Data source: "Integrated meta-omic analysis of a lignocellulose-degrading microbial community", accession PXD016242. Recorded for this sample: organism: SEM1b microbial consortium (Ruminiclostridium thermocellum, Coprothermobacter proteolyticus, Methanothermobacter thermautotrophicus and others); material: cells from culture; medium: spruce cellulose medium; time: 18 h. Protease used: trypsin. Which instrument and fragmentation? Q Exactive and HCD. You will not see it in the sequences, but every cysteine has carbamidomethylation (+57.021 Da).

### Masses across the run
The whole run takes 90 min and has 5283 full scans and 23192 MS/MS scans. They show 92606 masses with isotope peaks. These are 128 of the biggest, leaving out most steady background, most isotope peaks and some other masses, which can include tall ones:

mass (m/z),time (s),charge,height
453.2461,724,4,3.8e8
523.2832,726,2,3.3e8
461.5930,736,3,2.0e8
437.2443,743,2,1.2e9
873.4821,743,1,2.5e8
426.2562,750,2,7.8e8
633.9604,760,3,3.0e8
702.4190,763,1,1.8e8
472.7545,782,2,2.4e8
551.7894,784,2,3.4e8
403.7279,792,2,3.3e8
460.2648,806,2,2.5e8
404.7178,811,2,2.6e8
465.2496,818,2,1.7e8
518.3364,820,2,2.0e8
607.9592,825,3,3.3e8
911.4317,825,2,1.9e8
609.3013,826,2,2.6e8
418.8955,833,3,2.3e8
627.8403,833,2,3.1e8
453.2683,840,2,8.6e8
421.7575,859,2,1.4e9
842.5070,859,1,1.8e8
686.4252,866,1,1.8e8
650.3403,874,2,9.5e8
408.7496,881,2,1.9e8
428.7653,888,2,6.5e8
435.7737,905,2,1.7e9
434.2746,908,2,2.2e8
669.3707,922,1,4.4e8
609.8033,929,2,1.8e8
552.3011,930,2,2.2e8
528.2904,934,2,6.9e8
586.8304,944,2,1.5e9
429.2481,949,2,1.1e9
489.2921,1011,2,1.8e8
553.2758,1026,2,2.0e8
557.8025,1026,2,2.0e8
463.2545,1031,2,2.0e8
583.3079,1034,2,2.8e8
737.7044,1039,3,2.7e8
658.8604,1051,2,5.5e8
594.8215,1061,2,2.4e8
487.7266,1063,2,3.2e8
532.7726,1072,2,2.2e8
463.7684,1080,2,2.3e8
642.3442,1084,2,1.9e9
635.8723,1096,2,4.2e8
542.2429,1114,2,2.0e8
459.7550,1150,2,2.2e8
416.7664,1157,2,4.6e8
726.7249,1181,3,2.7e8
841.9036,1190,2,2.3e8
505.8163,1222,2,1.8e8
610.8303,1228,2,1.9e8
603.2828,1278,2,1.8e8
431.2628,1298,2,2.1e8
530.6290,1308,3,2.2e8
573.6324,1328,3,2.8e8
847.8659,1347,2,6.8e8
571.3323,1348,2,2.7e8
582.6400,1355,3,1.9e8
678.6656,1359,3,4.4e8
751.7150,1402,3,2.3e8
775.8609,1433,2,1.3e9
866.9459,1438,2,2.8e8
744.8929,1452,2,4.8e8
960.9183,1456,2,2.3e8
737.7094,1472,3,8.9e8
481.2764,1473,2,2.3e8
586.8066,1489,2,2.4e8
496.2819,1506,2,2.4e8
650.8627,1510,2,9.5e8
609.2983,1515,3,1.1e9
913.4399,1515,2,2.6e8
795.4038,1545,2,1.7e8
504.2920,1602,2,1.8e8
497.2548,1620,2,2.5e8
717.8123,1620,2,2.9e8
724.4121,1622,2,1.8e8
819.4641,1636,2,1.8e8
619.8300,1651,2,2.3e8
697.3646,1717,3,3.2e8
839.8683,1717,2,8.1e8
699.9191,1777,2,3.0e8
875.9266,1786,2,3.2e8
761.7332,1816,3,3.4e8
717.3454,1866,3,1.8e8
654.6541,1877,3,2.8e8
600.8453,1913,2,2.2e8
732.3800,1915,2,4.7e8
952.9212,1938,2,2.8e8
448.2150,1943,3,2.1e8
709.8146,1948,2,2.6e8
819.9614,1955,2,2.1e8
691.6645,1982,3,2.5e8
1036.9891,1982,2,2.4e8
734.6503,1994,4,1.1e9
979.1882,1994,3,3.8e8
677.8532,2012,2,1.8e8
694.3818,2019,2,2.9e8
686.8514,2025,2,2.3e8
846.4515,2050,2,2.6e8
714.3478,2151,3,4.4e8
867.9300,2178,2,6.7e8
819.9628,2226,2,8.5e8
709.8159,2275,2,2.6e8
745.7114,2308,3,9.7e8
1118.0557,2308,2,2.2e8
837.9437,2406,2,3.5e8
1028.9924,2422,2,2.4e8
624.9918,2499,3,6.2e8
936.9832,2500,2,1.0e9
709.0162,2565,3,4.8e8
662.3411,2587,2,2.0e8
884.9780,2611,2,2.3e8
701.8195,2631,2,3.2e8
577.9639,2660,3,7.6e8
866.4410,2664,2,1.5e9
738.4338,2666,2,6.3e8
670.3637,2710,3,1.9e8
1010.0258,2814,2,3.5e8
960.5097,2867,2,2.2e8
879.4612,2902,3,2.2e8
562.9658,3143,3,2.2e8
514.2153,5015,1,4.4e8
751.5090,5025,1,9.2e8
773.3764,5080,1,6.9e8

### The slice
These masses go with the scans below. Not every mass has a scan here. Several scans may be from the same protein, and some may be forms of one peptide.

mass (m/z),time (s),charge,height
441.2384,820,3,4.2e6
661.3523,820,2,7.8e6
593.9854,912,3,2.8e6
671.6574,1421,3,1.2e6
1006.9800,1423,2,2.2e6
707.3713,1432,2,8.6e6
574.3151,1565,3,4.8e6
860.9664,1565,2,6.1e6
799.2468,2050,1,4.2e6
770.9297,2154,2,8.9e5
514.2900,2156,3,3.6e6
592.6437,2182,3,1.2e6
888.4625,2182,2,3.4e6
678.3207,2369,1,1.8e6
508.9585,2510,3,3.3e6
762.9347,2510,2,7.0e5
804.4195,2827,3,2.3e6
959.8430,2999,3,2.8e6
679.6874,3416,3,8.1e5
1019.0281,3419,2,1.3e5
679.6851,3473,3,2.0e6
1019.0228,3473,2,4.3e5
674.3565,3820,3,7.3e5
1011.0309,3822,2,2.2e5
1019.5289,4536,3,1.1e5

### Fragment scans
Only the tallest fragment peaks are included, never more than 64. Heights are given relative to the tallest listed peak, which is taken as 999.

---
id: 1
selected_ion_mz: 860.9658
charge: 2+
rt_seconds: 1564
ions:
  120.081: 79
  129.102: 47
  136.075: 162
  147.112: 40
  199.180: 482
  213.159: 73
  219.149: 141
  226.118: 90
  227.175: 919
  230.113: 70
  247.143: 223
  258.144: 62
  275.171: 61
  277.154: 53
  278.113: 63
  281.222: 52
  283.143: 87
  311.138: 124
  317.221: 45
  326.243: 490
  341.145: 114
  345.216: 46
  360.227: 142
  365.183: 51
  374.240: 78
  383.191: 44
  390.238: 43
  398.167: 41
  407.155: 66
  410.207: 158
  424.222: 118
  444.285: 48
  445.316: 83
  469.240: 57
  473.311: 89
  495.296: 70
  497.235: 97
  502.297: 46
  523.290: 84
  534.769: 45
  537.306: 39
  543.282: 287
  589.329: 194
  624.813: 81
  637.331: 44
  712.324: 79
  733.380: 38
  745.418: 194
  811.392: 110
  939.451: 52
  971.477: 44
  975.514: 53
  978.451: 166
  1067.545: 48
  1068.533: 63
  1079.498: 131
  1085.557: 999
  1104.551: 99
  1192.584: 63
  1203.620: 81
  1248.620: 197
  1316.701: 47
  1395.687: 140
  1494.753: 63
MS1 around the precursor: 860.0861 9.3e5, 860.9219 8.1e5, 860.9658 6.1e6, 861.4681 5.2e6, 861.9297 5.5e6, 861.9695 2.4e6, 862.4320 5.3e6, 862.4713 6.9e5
Identified fragments: 147.11 y1; 275.17 y2; 374.24 y3; 502.30 y4; 589.33 y5; 745.42 y7; 1085.56 y10; 543.28 y10^2; 1248.62 y11; 624.81 y11^2; 1395.69 y12; 1494.75 y13; 227.18 b2; 326.24 b3; 473.31 b4; 129.10 y1-H2O; 258.14 y2-NH3; 971.48 y9-NH3; 1067.55 y10-H2O; 1068.53 y10-NH3; 534.77 y10-NH3^2; 199.18 a2; 445.32 a4; 213.16 int(IV); 219.15 int(VF-CO); 226.12 int(PQ); 247.14 int(VF); 283.14 int(FY-CO); 311.14 int(FY); 341.15 int(PQD); 360.23 int(IVF); 398.17 int(PQDG); 410.21 int(VFY); 497.24 int(PQDGV); 523.29 int(IVFY); 120.08 immonium F; 136.08 immonium Y
Interpretation: IIVFYPQDGVSQVQK
Chance of being right: 0.99
Probable second peptide in the scan: YNELVEIETASGEIR, charge 2, m/z 861.93; its peaks: 278.11 b2; 407.16 b3; 733.38 y7; 975.51 y9; 1104.55 y10; 1203.62 y11; 1316.70 y12

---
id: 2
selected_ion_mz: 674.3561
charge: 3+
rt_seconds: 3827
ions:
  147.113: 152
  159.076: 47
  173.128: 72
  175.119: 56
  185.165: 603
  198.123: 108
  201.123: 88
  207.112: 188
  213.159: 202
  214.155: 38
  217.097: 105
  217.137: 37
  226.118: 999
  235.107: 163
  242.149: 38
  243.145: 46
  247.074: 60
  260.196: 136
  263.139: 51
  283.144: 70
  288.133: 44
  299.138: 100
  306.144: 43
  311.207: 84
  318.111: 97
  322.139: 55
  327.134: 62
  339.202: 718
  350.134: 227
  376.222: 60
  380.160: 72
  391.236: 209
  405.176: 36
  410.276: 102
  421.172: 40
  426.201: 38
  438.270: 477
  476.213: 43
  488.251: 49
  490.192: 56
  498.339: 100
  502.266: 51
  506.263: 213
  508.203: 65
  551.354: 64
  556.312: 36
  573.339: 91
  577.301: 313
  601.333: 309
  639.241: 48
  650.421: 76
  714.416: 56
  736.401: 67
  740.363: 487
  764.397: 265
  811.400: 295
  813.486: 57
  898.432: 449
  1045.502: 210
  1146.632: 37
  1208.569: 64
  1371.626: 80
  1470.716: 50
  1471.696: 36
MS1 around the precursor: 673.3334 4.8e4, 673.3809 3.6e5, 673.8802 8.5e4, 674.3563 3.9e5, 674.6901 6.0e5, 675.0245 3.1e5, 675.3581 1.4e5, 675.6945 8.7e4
Identified fragments: 147.11 y1; 260.20 y2; 391.24 y3; 506.26 y4; 577.30 y5; 740.36 y6; 811.40 y7; 898.43 y8; 1045.50 y9; 1208.57 y10; 1371.63 y11; 213.16 b2; 438.27 b4; 551.35 b5; 650.42 b6; 813.49 b7; 488.25 y4-H2O; 185.17 a2; 410.28 a4; 159.08 int(SA); 198.12 int(PQ-CO); 207.11 int(FS-CO); 214.16 int(QI-CO); 217.10 int(FS-H2O); 226.12 int(PQ); 235.11 int(FS); 242.15 int(QI); 247.07 int(DM); 263.14 int(VY); 288.13 int(FSA-H2O); 299.14 int(YY-CO); 306.14 int(FSA); 318.11 int(ADM); 322.14 int(SAY); 327.13 int(YY); 339.20 int(PQI); 350.13 int(YAD); 376.22 int(IVY); 421.17 int(AYAD); 426.20 int(VYY); 601.33 int(PQIVY); 764.40 int(PQIVYY)
Interpretation: LVPQIVYYFSAYADMLK
Chance of being right: 0.99

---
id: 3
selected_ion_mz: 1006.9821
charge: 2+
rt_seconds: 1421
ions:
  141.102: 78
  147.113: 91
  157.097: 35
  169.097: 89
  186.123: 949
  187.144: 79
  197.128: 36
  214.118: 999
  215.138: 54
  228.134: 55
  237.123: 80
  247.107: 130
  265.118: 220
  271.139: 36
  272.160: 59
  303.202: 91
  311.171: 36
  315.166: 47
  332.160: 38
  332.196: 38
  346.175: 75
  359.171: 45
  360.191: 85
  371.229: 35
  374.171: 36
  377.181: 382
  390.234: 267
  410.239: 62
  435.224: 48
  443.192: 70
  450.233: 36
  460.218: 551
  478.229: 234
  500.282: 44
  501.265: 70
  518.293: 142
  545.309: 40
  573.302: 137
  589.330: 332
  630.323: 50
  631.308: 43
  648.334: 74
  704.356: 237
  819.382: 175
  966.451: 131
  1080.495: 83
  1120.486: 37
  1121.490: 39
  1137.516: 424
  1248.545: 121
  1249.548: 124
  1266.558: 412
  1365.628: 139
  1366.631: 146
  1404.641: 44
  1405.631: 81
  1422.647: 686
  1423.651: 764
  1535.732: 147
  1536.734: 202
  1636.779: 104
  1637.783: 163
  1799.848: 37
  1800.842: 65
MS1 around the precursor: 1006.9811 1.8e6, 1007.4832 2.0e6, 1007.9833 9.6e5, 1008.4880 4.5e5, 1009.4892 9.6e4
Identified fragments: 147.11 y1; 303.20 y3; 390.23 y4; 518.29 y5; 589.33 y6; 704.36 y7; 819.38 y8; 966.45 y9; 1080.50 y10; 1137.52 y11; 1266.56 y12; 1365.63 y13; 1422.65 y14; 1535.73 y15; 1636.78 y16; 1799.85 y17; 214.12 b2; 377.18 b3; 478.23 b4; 648.33 b6; 500.28 y5-H2O; 501.27 y5-NH3; 1120.49 y11-NH3; 1248.55 y12-H2O; 1404.64 y14-H2O; 1405.63 y14-NH3; 359.17 b3-H2O; 460.22 b4-H2O; 573.30 b5-H2O; 630.32 b6-H2O; 631.31 b6-NH3; 186.12 a2; 450.23 a4; 157.10 int(GV); 187.14 int(TI-CO); 197.13 int(TI-H2O); 215.14 int(TI); 237.12 int(YT-CO); 247.11 int(YT-H2O); 265.12 int(YT); 272.16 int(TIG); 371.23 int(TIGV); 435.22 int(YTIG); 1121.49 y11-NH3 iso1; 1249.55 y12-H2O iso1; 1366.63 y13 iso1; 1423.65 y14 iso1; 1536.73 y15 iso1; 1637.78 y16 iso1; 1800.84 y17 iso1
Interpretation: NVYTIGVEGNFDDAQSGVK
Chance of being right: 0.99

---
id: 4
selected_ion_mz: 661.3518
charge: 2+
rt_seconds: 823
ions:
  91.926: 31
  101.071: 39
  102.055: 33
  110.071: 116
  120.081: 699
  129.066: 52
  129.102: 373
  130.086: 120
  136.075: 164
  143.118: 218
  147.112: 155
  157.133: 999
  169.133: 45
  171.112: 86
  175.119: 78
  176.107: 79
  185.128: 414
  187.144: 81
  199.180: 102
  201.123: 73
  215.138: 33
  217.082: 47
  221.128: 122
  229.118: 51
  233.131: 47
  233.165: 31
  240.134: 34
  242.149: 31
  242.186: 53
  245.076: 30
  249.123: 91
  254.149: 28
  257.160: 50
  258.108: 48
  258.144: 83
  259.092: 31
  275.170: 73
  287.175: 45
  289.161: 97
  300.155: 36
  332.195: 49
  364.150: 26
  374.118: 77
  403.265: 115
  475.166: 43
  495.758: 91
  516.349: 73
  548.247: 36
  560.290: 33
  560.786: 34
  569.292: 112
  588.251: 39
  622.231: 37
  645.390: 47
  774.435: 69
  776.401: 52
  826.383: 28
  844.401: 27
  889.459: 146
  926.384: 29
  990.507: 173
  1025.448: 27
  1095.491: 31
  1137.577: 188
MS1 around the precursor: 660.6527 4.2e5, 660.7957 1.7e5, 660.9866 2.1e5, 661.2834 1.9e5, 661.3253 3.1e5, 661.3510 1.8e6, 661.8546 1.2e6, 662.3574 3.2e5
Identified fragments: 147.11 y1; 275.17 y2; 403.27 y3; 516.35 y4; 645.39 y5; 774.44 y6; 889.46 y7; 990.51 y8; 495.76 y8^2; 1137.58 y9; 569.29 y9^2; 185.13 b2; 332.20 b3; 129.10 y1-H2O; 130.09 y1-NH3; 257.16 y2-H2O; 258.14 y2-NH3; 560.29 y9-H2O^2; 157.13 a2; 217.08 int(TD); 221.13 int(FT-CO); 242.19 int(LK); 245.08 int(DE); 249.12 int(FT); 259.09 int(EE); 364.15 int(FTD); 374.12 int(DEE); 475.17 int(TDEE); 101.07 immonium Q; 102.06 immonium E; 120.08 immonium F; 560.79 y9-H2O^2 iso1
Interpretation: AIFTDEELKQK
Chance of being right: 0.99

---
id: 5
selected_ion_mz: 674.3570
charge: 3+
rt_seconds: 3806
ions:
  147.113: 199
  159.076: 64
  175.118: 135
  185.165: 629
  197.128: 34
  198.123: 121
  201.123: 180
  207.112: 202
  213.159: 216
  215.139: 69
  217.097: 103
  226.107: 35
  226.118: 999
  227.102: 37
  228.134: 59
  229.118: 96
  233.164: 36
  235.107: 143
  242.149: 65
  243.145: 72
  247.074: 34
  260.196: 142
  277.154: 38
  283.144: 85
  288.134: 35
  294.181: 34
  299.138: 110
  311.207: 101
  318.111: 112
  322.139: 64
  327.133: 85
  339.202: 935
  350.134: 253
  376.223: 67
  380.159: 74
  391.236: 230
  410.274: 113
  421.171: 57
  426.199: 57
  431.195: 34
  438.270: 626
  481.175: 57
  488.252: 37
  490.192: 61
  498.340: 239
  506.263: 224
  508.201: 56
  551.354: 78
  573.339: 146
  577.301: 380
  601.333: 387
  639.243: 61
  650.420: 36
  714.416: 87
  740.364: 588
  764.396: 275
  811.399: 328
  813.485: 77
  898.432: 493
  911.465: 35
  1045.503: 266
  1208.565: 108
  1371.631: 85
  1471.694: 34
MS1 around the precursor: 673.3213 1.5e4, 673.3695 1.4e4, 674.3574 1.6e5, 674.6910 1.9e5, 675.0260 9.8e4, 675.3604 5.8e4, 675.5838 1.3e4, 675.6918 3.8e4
The same precursor as scan 2 and at about the same time. Shared peaks include scan 2's y4, y5, y6, y7, y8, y9, y10 and y11.
Identified fragments: 147.11 y1; 260.20 y2; 391.24 y3; 506.26 y4; 577.30 y5; 740.36 y6; 811.40 y7; 898.43 y8; 1045.50 y9; 1208.57 y10; 1371.63 y11; 213.16 b2; 438.27 b4; 551.35 b5; 650.42 b6; 813.49 b7; 488.25 y4-H2O; 185.17 a2; 410.27 a4; 159.08 int(SA); 197.13 int(VP); 198.12 int(PQ-CO); 207.11 int(FS-CO); 217.10 int(FS-H2O); 226.12 int(PQ); 235.11 int(FS); 242.15 int(QI); 247.07 int(DM); 299.14 int(YY-CO); 318.11 int(ADM); 322.14 int(SAY); 327.13 int(YY); 339.20 int(PQI); 350.13 int(YAD); 376.22 int(IVY); 421.17 int(AYAD); 426.20 int(VYY); 431.20 int(ADML); 481.18 int(YADM); 601.33 int(PQIVY); 764.40 int(PQIVYY)
Interpretation: LVPQIVYYFSAYADMLK
Chance of being right: 0.90

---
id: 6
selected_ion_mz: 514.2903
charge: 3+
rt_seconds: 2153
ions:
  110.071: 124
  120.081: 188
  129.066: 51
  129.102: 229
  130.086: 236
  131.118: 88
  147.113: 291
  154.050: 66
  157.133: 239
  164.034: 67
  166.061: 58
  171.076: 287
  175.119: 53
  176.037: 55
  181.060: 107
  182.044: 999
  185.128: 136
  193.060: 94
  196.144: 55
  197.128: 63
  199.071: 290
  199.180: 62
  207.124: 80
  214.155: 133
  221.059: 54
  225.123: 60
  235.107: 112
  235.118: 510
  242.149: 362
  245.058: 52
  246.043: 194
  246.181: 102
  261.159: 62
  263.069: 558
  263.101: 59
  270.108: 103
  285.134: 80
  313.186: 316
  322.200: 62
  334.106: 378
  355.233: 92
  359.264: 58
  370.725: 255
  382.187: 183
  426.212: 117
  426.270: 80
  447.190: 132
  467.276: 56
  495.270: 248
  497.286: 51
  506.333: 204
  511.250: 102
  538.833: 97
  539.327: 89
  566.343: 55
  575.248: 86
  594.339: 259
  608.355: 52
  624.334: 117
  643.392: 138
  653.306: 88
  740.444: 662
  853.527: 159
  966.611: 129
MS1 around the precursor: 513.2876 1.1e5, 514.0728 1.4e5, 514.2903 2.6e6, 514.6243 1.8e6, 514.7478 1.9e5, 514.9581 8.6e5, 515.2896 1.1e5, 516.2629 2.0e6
Identified fragments: 147.11 y1; 246.18 y2; 359.26 y3; 506.33 y4; 643.39 y5; 322.20 y5^2; 740.44 y6; 370.73 y6^2; 853.53 y7; 966.61 y8; 263.07 b2; 334.11 b3; 447.19 b4; 575.25 b5; 129.10 y1-H2O; 130.09 y1-NH3; 539.33 y9-NH3^2; 199.07 b2-CH4SO; 245.06 b2-H2O; 270.11 b3-CH4SO; 511.25 b5-CH4SO; 624.33 b6-CH4SO; 313.19 int(ALQ); 355.23 int(LQI); 382.19 int(PHF); 426.27 int(ALQI); 495.27 int(LPHF); 497.29 int(HFLV); 594.34 int(PHFLV); 110.07 immonium H; 120.08 immonium F
Interpretation: DM[+15.9949]ALQILPHFLVK
Chance of being right: 0.99

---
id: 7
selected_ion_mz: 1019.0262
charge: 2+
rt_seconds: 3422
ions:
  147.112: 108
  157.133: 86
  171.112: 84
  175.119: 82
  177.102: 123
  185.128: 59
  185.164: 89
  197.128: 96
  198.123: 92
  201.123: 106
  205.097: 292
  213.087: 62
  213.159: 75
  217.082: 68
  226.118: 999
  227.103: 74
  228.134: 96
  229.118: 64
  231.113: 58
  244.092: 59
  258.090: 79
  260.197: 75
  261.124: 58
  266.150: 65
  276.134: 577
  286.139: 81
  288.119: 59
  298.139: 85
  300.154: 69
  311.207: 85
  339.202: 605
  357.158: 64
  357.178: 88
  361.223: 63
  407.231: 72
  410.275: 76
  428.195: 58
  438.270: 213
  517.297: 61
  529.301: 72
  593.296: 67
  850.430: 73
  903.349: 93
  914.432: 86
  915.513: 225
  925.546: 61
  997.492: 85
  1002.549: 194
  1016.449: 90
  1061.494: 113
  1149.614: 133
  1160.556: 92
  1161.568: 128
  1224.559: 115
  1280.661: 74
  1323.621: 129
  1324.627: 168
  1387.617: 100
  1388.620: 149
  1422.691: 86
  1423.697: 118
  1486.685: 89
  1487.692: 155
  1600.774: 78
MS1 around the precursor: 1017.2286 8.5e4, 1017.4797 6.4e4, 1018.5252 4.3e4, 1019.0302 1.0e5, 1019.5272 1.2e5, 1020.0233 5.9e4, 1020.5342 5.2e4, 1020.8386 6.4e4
Relative to scan 5, the neutral mass is about 15.99 Da heavier. The peaks in common include that scan's b2, b4, y1 and y2. Shifted by that mass: scan 5's y3 to 407.23, y5 to 593.30, y8 to 914.43, y9 to 1061.49, y10 to 1224.56.
Identified fragments: 147.11 y1; 260.20 y2; 407.23 y3; 593.30 y5; 914.43 y8; 1061.49 y9; 1224.56 y10; 1387.62 y11; 1486.69 y12; 213.16 b2; 438.27 b4; 850.43 y8-CH4SO; 997.49 y9-CH4SO; 1160.56 y10-CH4SO; 1323.62 y11-CH4SO; 1422.69 y12-CH4SO; 185.16 a2; 410.28 a4; 1161.57 y10-CH4SO iso1; 1324.63 y11-CH4SO iso1; 1388.62 y11 iso1; 1423.70 y12-CH4SO iso1; 1487.69 y12 iso1
Interpretation: LVPQIVYYFSAYADM[+15.9949]LK
Chance of being right: 0.90

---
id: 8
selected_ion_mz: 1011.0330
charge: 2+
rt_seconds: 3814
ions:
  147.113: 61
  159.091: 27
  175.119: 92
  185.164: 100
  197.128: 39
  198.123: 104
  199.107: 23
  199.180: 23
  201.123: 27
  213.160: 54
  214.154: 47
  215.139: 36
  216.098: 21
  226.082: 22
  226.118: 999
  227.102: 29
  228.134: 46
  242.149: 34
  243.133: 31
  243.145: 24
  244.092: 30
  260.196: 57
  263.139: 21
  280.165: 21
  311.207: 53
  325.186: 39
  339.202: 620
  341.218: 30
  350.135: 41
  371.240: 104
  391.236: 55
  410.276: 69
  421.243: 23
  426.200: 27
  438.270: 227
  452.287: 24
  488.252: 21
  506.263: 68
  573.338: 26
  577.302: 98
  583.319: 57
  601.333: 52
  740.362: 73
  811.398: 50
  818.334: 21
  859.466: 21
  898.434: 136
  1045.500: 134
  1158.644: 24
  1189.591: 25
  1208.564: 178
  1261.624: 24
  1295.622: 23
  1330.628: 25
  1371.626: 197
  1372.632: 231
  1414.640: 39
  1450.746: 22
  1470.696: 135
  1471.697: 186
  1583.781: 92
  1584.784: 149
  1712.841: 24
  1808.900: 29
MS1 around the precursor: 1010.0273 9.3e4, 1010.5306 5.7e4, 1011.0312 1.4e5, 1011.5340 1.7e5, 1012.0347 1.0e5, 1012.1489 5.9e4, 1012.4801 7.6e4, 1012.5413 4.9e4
The same neutral mass as scan 5, at another charge and at about the same time. The peaks in common include scan 5's y4, y5, y6, y7, y8, y9, y10 and y11.
Identified fragments: 147.11 y1; 260.20 y2; 391.24 y3; 506.26 y4; 577.30 y5; 740.36 y6; 811.40 y7; 898.43 y8; 1045.50 y9; 1208.56 y10; 1371.63 y11; 1470.70 y12; 1583.78 y13; 1808.90 y15; 213.16 b2; 438.27 b4; 488.25 y4-H2O; 421.24 b4-NH3; 185.16 a2; 410.28 a4; 325.19 int(VPQ); 339.20 int(PQI); 341.22 int(QIV); 350.14 int(YAD); 426.20 int(VYY); 601.33 int(PQIVY); 1372.63 y11 iso1; 1471.70 y12 iso1; 1584.78 y13 iso1
Interpretation: LVPQIVYYFSAYADMLK
Chance of being right: 0.90

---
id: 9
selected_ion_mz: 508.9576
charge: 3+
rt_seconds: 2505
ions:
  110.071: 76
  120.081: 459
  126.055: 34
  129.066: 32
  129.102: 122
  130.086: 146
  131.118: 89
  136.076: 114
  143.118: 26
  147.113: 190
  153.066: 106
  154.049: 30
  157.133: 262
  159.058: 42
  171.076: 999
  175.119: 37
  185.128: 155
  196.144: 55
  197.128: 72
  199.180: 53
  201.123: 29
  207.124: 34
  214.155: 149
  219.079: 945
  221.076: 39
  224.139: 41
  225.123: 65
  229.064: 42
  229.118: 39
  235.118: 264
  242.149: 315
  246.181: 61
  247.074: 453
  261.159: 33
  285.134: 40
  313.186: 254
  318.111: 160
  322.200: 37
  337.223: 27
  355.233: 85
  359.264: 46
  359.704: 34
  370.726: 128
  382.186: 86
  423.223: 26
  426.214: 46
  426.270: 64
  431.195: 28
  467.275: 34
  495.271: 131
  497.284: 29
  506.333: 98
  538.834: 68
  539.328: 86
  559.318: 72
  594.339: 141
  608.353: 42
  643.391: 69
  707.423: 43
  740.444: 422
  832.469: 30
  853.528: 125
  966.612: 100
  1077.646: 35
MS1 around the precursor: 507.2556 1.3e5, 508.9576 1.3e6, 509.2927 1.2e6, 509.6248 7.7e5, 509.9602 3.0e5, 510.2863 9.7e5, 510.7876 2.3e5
Relative to scan 6, the neutral mass is about 16.00 Da lighter. Shared peaks include that scan's y3, y4, y5, y5^2, y6, y6^2, y7 and y8. Shifted by that mass: that scan's b2 to 247.07, b3 to 318.11, b4 to 431.20.
Identified fragments: 147.11 y1; 246.18 y2; 359.26 y3; 506.33 y4; 643.39 y5; 322.20 y5^2; 740.44 y6; 370.73 y6^2; 853.53 y7; 966.61 y8; 247.07 b2; 318.11 b3; 431.20 b4; 129.10 y1-H2O; 130.09 y1-NH3; 1077.65 y9-NH3; 539.33 y9-NH3^2; 229.06 b2-H2O; 219.08 a2; 157.13 int(AL-CO); 185.13 int(AL); 207.12 int(PH-CO); 214.16 int(LQ-CO); 235.12 int(PH); 242.15 int(LQ); 261.16 int(FL); 285.13 int(HF); 313.19 int(ALQ); 355.23 int(LQI); 382.19 int(PHF); 426.27 int(ALQI); 495.27 int(LPHF); 497.28 int(HFLV); 594.34 int(PHFLV); 110.07 immonium H; 120.08 immonium F
Interpretation: DMALQILPHFLVK
Chance of being right: 0.99

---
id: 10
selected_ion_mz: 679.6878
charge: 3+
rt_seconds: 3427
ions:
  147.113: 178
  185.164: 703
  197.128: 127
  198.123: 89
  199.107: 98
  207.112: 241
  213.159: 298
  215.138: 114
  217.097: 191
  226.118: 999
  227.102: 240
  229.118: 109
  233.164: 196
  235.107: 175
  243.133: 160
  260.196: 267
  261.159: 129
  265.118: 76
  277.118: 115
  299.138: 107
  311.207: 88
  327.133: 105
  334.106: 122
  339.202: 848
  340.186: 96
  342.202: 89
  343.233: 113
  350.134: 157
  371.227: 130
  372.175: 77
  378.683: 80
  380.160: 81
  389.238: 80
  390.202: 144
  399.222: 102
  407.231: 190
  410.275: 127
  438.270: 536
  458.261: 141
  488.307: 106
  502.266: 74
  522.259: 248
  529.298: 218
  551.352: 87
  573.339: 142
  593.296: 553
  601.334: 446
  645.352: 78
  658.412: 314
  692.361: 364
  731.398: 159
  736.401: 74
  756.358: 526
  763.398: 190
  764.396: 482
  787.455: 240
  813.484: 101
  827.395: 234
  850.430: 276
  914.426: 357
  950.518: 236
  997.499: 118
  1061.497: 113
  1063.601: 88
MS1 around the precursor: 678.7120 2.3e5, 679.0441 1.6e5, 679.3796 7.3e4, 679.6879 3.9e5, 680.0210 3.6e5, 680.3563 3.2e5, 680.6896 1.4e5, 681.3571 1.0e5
Same neutral mass as scan 7, at another charge and at about the same time. Shared peaks include scan 7's b2, b4, y1, y2, y3, y5, y8 and y9.
Identified fragments: 147.11 y1; 260.20 y2; 407.23 y3; 522.26 y4; 593.30 y5; 756.36 y6; 378.68 y6^2; 827.40 y7; 914.43 y8; 1061.50 y9; 213.16 b2; 438.27 b4; 551.35 b5; 813.48 b7; 343.23 y3-CH4SO; 390.20 y3-NH3; 458.26 y4-CH4SO; 529.30 y5-CH4SO; 692.36 y6-CH4SO; 763.40 y7-CH4SO; 850.43 y8-CH4SO; 997.50 y9-CH4SO; 185.16 a2; 410.28 a4; 334.11 int(ADM[+15.9949]); 339.20 int(PQI); 350.13 int(YAD); 601.33 int(PQIVY); 764.40 int(PQIVYY)
Interpretation: LVPQIVYYFSAYADM[+15.9949]LK
Chance of being right: 0.99

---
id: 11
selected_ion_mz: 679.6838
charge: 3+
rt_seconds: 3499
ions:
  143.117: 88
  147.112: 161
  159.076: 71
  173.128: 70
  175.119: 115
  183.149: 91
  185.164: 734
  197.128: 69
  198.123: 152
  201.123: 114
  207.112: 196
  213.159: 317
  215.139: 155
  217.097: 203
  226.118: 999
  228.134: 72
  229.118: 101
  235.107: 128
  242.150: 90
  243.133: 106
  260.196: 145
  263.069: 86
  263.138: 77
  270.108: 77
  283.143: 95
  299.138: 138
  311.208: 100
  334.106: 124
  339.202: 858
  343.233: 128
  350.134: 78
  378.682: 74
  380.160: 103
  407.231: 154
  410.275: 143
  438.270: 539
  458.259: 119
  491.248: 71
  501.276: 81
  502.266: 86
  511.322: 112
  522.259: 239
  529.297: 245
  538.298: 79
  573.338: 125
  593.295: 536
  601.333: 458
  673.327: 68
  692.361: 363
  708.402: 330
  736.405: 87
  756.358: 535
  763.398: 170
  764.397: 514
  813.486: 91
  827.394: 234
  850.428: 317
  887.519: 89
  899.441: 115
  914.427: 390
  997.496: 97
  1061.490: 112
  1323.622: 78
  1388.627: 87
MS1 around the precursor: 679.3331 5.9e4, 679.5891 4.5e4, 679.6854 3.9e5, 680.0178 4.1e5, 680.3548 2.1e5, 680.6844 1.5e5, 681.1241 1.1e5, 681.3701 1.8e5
The same neutral mass as scan 7, in a different charge state. Recurring here: that scan's b2, b4, y1, y2, y3, y5, y8 and y9.
Identified fragments: 147.11 y1; 260.20 y2; 407.23 y3; 522.26 y4; 593.30 y5; 756.36 y6; 378.68 y6^2; 827.39 y7; 914.43 y8; 1061.49 y9; 213.16 b2; 438.27 b4; 813.49 b7; 343.23 y3-CH4SO; 458.26 y4-CH4SO; 529.30 y5-CH4SO; 692.36 y6-CH4SO; 763.40 y7-CH4SO; 850.43 y8-CH4SO; 997.50 y9-CH4SO; 1323.62 y11-CH4SO; 185.16 a2; 410.28 a4; 334.11 int(ADM[+15.9949]); 339.20 int(PQI); 350.13 int(YAD); 601.33 int(PQIVY); 764.40 int(PQIVYY)
Interpretation: LVPQIVYYFSAYADM[+15.9949]LK
Chance of being right: 0.99

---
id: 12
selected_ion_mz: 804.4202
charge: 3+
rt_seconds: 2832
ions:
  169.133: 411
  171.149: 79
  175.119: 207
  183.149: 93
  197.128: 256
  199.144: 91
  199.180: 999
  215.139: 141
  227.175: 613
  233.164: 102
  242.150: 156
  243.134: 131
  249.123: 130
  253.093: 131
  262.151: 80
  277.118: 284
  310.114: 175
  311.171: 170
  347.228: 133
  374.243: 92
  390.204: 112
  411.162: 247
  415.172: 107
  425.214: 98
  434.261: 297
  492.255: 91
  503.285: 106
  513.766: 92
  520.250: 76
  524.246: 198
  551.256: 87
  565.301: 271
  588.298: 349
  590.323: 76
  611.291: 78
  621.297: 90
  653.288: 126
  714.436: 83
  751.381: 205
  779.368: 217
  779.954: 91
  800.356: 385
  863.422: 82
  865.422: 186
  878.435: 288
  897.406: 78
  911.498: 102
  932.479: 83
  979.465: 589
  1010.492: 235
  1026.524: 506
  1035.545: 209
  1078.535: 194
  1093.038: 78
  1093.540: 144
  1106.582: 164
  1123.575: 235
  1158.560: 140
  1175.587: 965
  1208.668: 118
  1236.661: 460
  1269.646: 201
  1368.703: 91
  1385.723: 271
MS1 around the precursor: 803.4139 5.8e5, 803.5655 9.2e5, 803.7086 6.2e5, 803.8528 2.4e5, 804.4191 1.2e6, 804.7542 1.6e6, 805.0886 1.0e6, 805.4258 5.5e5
Identified fragments: 347.23 y3; 434.26 y4; 565.30 y5; 751.38 y6; 865.42 y7; 979.47 y8; 1078.54 y9; 1175.59 y10; 588.30 y10^2; 1385.72 y12; 1093.04 y19^2; 227.18 b2; 374.24 b3; 503.29 b4; 911.50 b8; 1026.52 b9; 513.77 b9^2; 1123.58 b10; 1236.66 b11; 1158.56 y10-NH3; 1368.70 y12-NH3; 1010.49 y18-H2O^2; 199.18 a2; 1208.67 a11; 169.13 int(PV-CO); 197.13 int(PV); 215.14 int(LT); 243.13 int(EL); 249.12 int(FE-CO); 253.09 int(HD); 277.12 int(FE); 310.11 int(GHD); 311.17 int(PVN); 390.20 int(LFE); 411.16 int(TGHD); 415.17 int(NNW); 425.21 int(PVNN); 611.29 int(PVNNW); 1093.54 y19^2 iso1
Interpretation: LLFELTGHDPLPVNNWMSSLK
Chance of being right: 0.99

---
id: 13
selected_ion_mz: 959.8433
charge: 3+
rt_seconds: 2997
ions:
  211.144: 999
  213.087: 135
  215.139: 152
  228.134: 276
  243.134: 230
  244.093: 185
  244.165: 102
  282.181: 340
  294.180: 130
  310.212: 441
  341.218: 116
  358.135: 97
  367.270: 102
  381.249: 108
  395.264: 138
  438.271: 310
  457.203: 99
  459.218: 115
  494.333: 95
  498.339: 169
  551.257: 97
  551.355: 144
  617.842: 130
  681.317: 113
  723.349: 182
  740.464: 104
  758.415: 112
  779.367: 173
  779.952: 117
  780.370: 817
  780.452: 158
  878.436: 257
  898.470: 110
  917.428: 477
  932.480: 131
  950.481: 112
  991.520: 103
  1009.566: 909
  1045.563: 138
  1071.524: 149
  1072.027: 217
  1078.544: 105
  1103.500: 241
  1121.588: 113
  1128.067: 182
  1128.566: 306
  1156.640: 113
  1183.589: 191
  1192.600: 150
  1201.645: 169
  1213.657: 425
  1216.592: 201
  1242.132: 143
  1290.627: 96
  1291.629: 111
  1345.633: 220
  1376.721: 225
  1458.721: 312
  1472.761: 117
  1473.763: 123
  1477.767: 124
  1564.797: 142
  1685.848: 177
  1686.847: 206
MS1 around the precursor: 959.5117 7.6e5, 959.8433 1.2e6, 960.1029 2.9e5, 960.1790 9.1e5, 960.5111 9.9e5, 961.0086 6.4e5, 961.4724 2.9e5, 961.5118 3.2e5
Identified fragments: 294.18 y2; 723.35 y6; 780.37 y7; 917.43 y8; 459.22 y8^2; 1103.50 y9; 1216.59 y10; 1345.63 y11; 1458.72 y12; 1685.85 y14; 1071.52 y18^2; 1128.07 y19^2; 282.18 b3; 395.26 b4; 494.33 b5; 1183.59 y20-NH3^2; 367.27 a4; 310.21 int(PLV); 341.22 int(LVQ); 358.14 int(NEN); 381.25 int(APLV); 438.27 int(PLVQ); 457.20 int(NENV); 551.36 int(PLVQL); 1072.03 y18^2 iso1; 1128.57 y19^2 iso1; 1686.85 y14 iso1
Interpretation: IAPLVQLNENVNILELWHGPTCAFK at M+1
Chance of being right: 0.50
Alternatives: IAPLVQLNEN[+0.9840]VNILELWHGPTCAFK (0.20); IAPLVQLNENVN[+0.9840]ILELWHGPTCAFK (0.10); IAPLVQ[+0.9840]LNENVNILELWHGPTCAFK (0.10)
The 1 Da shift has two readings: isotope or deamidation.

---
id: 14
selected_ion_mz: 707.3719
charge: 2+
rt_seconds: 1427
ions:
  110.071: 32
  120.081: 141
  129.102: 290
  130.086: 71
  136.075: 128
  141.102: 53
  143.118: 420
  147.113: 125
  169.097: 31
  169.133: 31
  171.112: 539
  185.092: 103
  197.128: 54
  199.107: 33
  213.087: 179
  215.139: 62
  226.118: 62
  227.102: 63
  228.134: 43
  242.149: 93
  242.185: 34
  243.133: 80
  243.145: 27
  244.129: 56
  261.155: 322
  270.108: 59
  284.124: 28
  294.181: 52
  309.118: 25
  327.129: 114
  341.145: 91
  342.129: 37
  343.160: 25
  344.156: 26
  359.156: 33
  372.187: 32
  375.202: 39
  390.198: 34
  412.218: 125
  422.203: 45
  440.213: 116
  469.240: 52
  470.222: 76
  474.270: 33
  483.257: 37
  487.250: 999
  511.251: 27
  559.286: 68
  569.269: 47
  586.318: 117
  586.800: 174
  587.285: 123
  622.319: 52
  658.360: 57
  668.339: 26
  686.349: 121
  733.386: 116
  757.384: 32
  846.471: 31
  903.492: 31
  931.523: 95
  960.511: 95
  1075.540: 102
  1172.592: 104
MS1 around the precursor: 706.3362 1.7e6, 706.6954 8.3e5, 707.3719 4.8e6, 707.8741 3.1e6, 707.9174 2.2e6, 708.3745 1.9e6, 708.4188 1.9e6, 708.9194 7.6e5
Identified fragments: 147.11 y1; 261.16 y2; 390.20 y3; 487.25 y4; 586.32 y5; 733.39 y6; 846.47 y7; 903.49 y8; 960.51 y9; 1075.54 y10; 1172.59 y11; 586.80 y11^2; 622.32 y12^2; 171.11 b2; 242.15 b3; 511.25 b6; 129.10 y1-H2O; 130.09 y1-NH3; 243.15 y2-H2O; 244.13 y2-NH3; 372.19 y3-H2O; 469.24 y4-H2O; 470.22 y4-NH3; 143.12 a2; 483.26 a6; 141.10 int(AP-CO); 169.10 int(AP); 169.13 int(VP-CO); 185.09 int(PD-CO); 197.13 int(VP); 199.11 int(PE-CO); 213.09 int(PD); 227.10 int(PE); 228.13 int(GGL); 270.11 int(PDG); 284.12 int(APD); 327.13 int(PDGG); 341.15 int(PEN); 343.16 int(DGGL); 375.20 int(GGLF); 440.21 int(VPEN); 587.29 int(PDGGLF); 120.08 immonium F
Interpretation: GIAPDGGLFVPENK
Chance of being right: 0.99

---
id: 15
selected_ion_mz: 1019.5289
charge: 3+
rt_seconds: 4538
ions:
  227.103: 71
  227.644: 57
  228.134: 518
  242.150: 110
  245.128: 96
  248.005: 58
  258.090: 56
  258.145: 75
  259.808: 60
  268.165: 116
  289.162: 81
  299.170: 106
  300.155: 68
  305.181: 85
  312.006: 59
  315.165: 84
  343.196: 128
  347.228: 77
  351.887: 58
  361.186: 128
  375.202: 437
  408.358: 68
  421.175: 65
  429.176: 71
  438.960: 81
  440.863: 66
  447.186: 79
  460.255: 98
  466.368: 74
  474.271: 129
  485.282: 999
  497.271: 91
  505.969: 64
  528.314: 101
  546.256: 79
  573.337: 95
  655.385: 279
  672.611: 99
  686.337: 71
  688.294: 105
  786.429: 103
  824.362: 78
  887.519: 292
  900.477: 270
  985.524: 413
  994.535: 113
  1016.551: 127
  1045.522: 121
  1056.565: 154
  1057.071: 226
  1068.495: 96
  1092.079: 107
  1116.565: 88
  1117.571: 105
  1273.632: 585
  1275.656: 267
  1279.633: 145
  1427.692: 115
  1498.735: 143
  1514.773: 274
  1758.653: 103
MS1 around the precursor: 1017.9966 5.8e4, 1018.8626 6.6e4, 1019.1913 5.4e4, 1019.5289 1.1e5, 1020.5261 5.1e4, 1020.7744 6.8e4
Identified fragments: 289.16 y2; 485.28 y4; 655.39 y6; 786.43 y7; 1045.52 y9; 1116.57 y10; 1279.63 y11; 228.13 b2; 375.20 b3; 474.27 b4; 573.34 b5; 268.17 int(GLP); 361.19 int(NFV); 460.26 int(NFVV); 1117.57 y10 iso1
Interpretation: INFVVPTGNFGNILAAFYAMQMGLPVNR at M+2
Chance of being right: 0.80
Alternatives: INFVVPTGNFGN[+0.9840]ILAAFYAMQMGLPVNR at M+1 (0.05); INFVVPTGN[+0.9840]FGNILAAFYAMQMGLPVNR at M+1 (0.05)
The 1 Da shift has two readings: isotope or deamidation.

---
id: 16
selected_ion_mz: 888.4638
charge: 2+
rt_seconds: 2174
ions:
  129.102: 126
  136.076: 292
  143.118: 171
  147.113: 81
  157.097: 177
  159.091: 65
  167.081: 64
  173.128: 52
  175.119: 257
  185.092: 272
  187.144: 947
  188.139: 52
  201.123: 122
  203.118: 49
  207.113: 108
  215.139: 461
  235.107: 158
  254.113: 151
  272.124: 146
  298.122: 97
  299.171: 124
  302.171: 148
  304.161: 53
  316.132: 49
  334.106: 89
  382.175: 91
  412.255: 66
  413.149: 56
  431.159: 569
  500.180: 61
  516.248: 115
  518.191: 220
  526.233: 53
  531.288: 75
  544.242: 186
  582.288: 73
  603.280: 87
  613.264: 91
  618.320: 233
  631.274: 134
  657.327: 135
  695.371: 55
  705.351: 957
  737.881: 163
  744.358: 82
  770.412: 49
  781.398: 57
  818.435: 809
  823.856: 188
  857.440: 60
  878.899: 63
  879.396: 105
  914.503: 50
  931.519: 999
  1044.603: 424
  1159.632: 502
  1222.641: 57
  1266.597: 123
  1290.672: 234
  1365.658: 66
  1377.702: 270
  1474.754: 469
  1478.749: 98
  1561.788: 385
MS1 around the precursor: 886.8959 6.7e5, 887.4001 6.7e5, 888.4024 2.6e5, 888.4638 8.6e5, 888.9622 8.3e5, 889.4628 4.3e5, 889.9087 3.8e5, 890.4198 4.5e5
Identified fragments: 175.12 y1; 304.16 y2; 531.29 y4; 618.32 y5; 705.35 y6; 818.44 y7; 931.52 y8; 1044.60 y9; 1159.63 y10; 1290.67 y11; 1377.70 y12; 1474.75 y13; 737.88 y13^2; 1561.79 y14; 781.40 y14^2; 215.14 b2; 302.17 b3; 187.14 a2; 157.10 int(SP-CO); 167.08 int(SP-H2O); 173.13 int(IS-CO); 185.09 int(SP); 201.12 int(IS); 254.11 int(SPS-H2O); 272.12 int(SPS); 298.12 int(PSM-H2O); 316.13 int(PSM); 334.11 int(SMD); 431.16 int(PSMD); 544.24 int(PSMDI); 657.33 int(PSMDIL)
Interpretation: TISPSMDILISSNLER
Chance of being right: 0.90
Alternatives: TLSPSMDILISSNLER (0.10)
I/L variants: identical fragment masses.

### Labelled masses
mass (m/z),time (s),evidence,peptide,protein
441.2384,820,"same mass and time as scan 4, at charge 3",AIFTDEELKQK,Threonine synthase (A3DF84)
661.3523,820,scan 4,AIFTDEELKQK,Threonine synthase (A3DF84)
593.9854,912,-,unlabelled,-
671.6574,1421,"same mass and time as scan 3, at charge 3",NVYTIGVEGNFDDAQSGVK,Threonine synthase (A3DF84)
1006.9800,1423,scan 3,NVYTIGVEGNFDDAQSGVK,Threonine synthase (A3DF84)
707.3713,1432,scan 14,GIAPDGGLFVPENK,Threonine synthase (A3DF84)
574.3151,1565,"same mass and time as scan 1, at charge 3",IIVFYPQDGVSQVQK,Threonine synthase (A3DF84)
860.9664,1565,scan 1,IIVFYPQDGVSQVQK,Threonine synthase (A3DF84)
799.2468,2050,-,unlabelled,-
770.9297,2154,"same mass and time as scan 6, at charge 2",DM[+15.9949]ALQILPHFLVK,Threonine synthase (A3DF84)
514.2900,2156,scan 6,DM[+15.9949]ALQILPHFLVK,Threonine synthase (A3DF84)
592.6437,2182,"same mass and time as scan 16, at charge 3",TISPSMDILISSNLER,Threonine synthase (A3DF84)
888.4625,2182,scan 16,TISPSMDILISSNLER,Threonine synthase (A3DF84)
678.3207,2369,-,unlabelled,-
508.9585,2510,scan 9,DMALQILPHFLVK,Threonine synthase (A3DF84)
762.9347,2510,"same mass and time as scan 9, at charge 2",DMALQILPHFLVK,Threonine synthase (A3DF84)
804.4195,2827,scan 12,LLFELTGHDPLPVNNWMSSLK,Threonine synthase (A3DF84)
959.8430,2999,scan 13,IAPLVQLNENVNILELWHGPTCAFK at M+1 (uncertain),Threonine synthase (A3DF84)
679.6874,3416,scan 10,LVPQIVYYFSAYADM[+15.9949]LK,Threonine synthase (A3DF84)
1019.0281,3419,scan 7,LVPQIVYYFSAYADM[+15.9949]LK,Threonine synthase (A3DF84)
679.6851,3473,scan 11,LVPQIVYYFSAYADM[+15.9949]LK,Threonine synthase (A3DF84)
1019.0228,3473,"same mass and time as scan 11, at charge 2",LVPQIVYYFSAYADM[+15.9949]LK,Threonine synthase (A3DF84)
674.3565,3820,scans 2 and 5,LVPQIVYYFSAYADMLK,Threonine synthase (A3DF84)
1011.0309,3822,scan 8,LVPQIVYYFSAYADMLK,Threonine synthase (A3DF84)
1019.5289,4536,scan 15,INFVVPTGNFGNILAAFYAMQMGLPVNR at M+2 (uncertain),Threonine synthase (A3DF84)

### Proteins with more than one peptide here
- Scans 1, 2, 3, 4, 5, 6, 7, 8, 9, 10, 11, 12, 13, 14, 15 and 16: 10 peptides of Threonine synthase (Cthe_1381, A3DF84, Acetivibrio thermocellus). These scans cover residues 22-35, 89-126, 163-177, 187-216, 235-251, 261-288 and 317-353 of its 499 residues.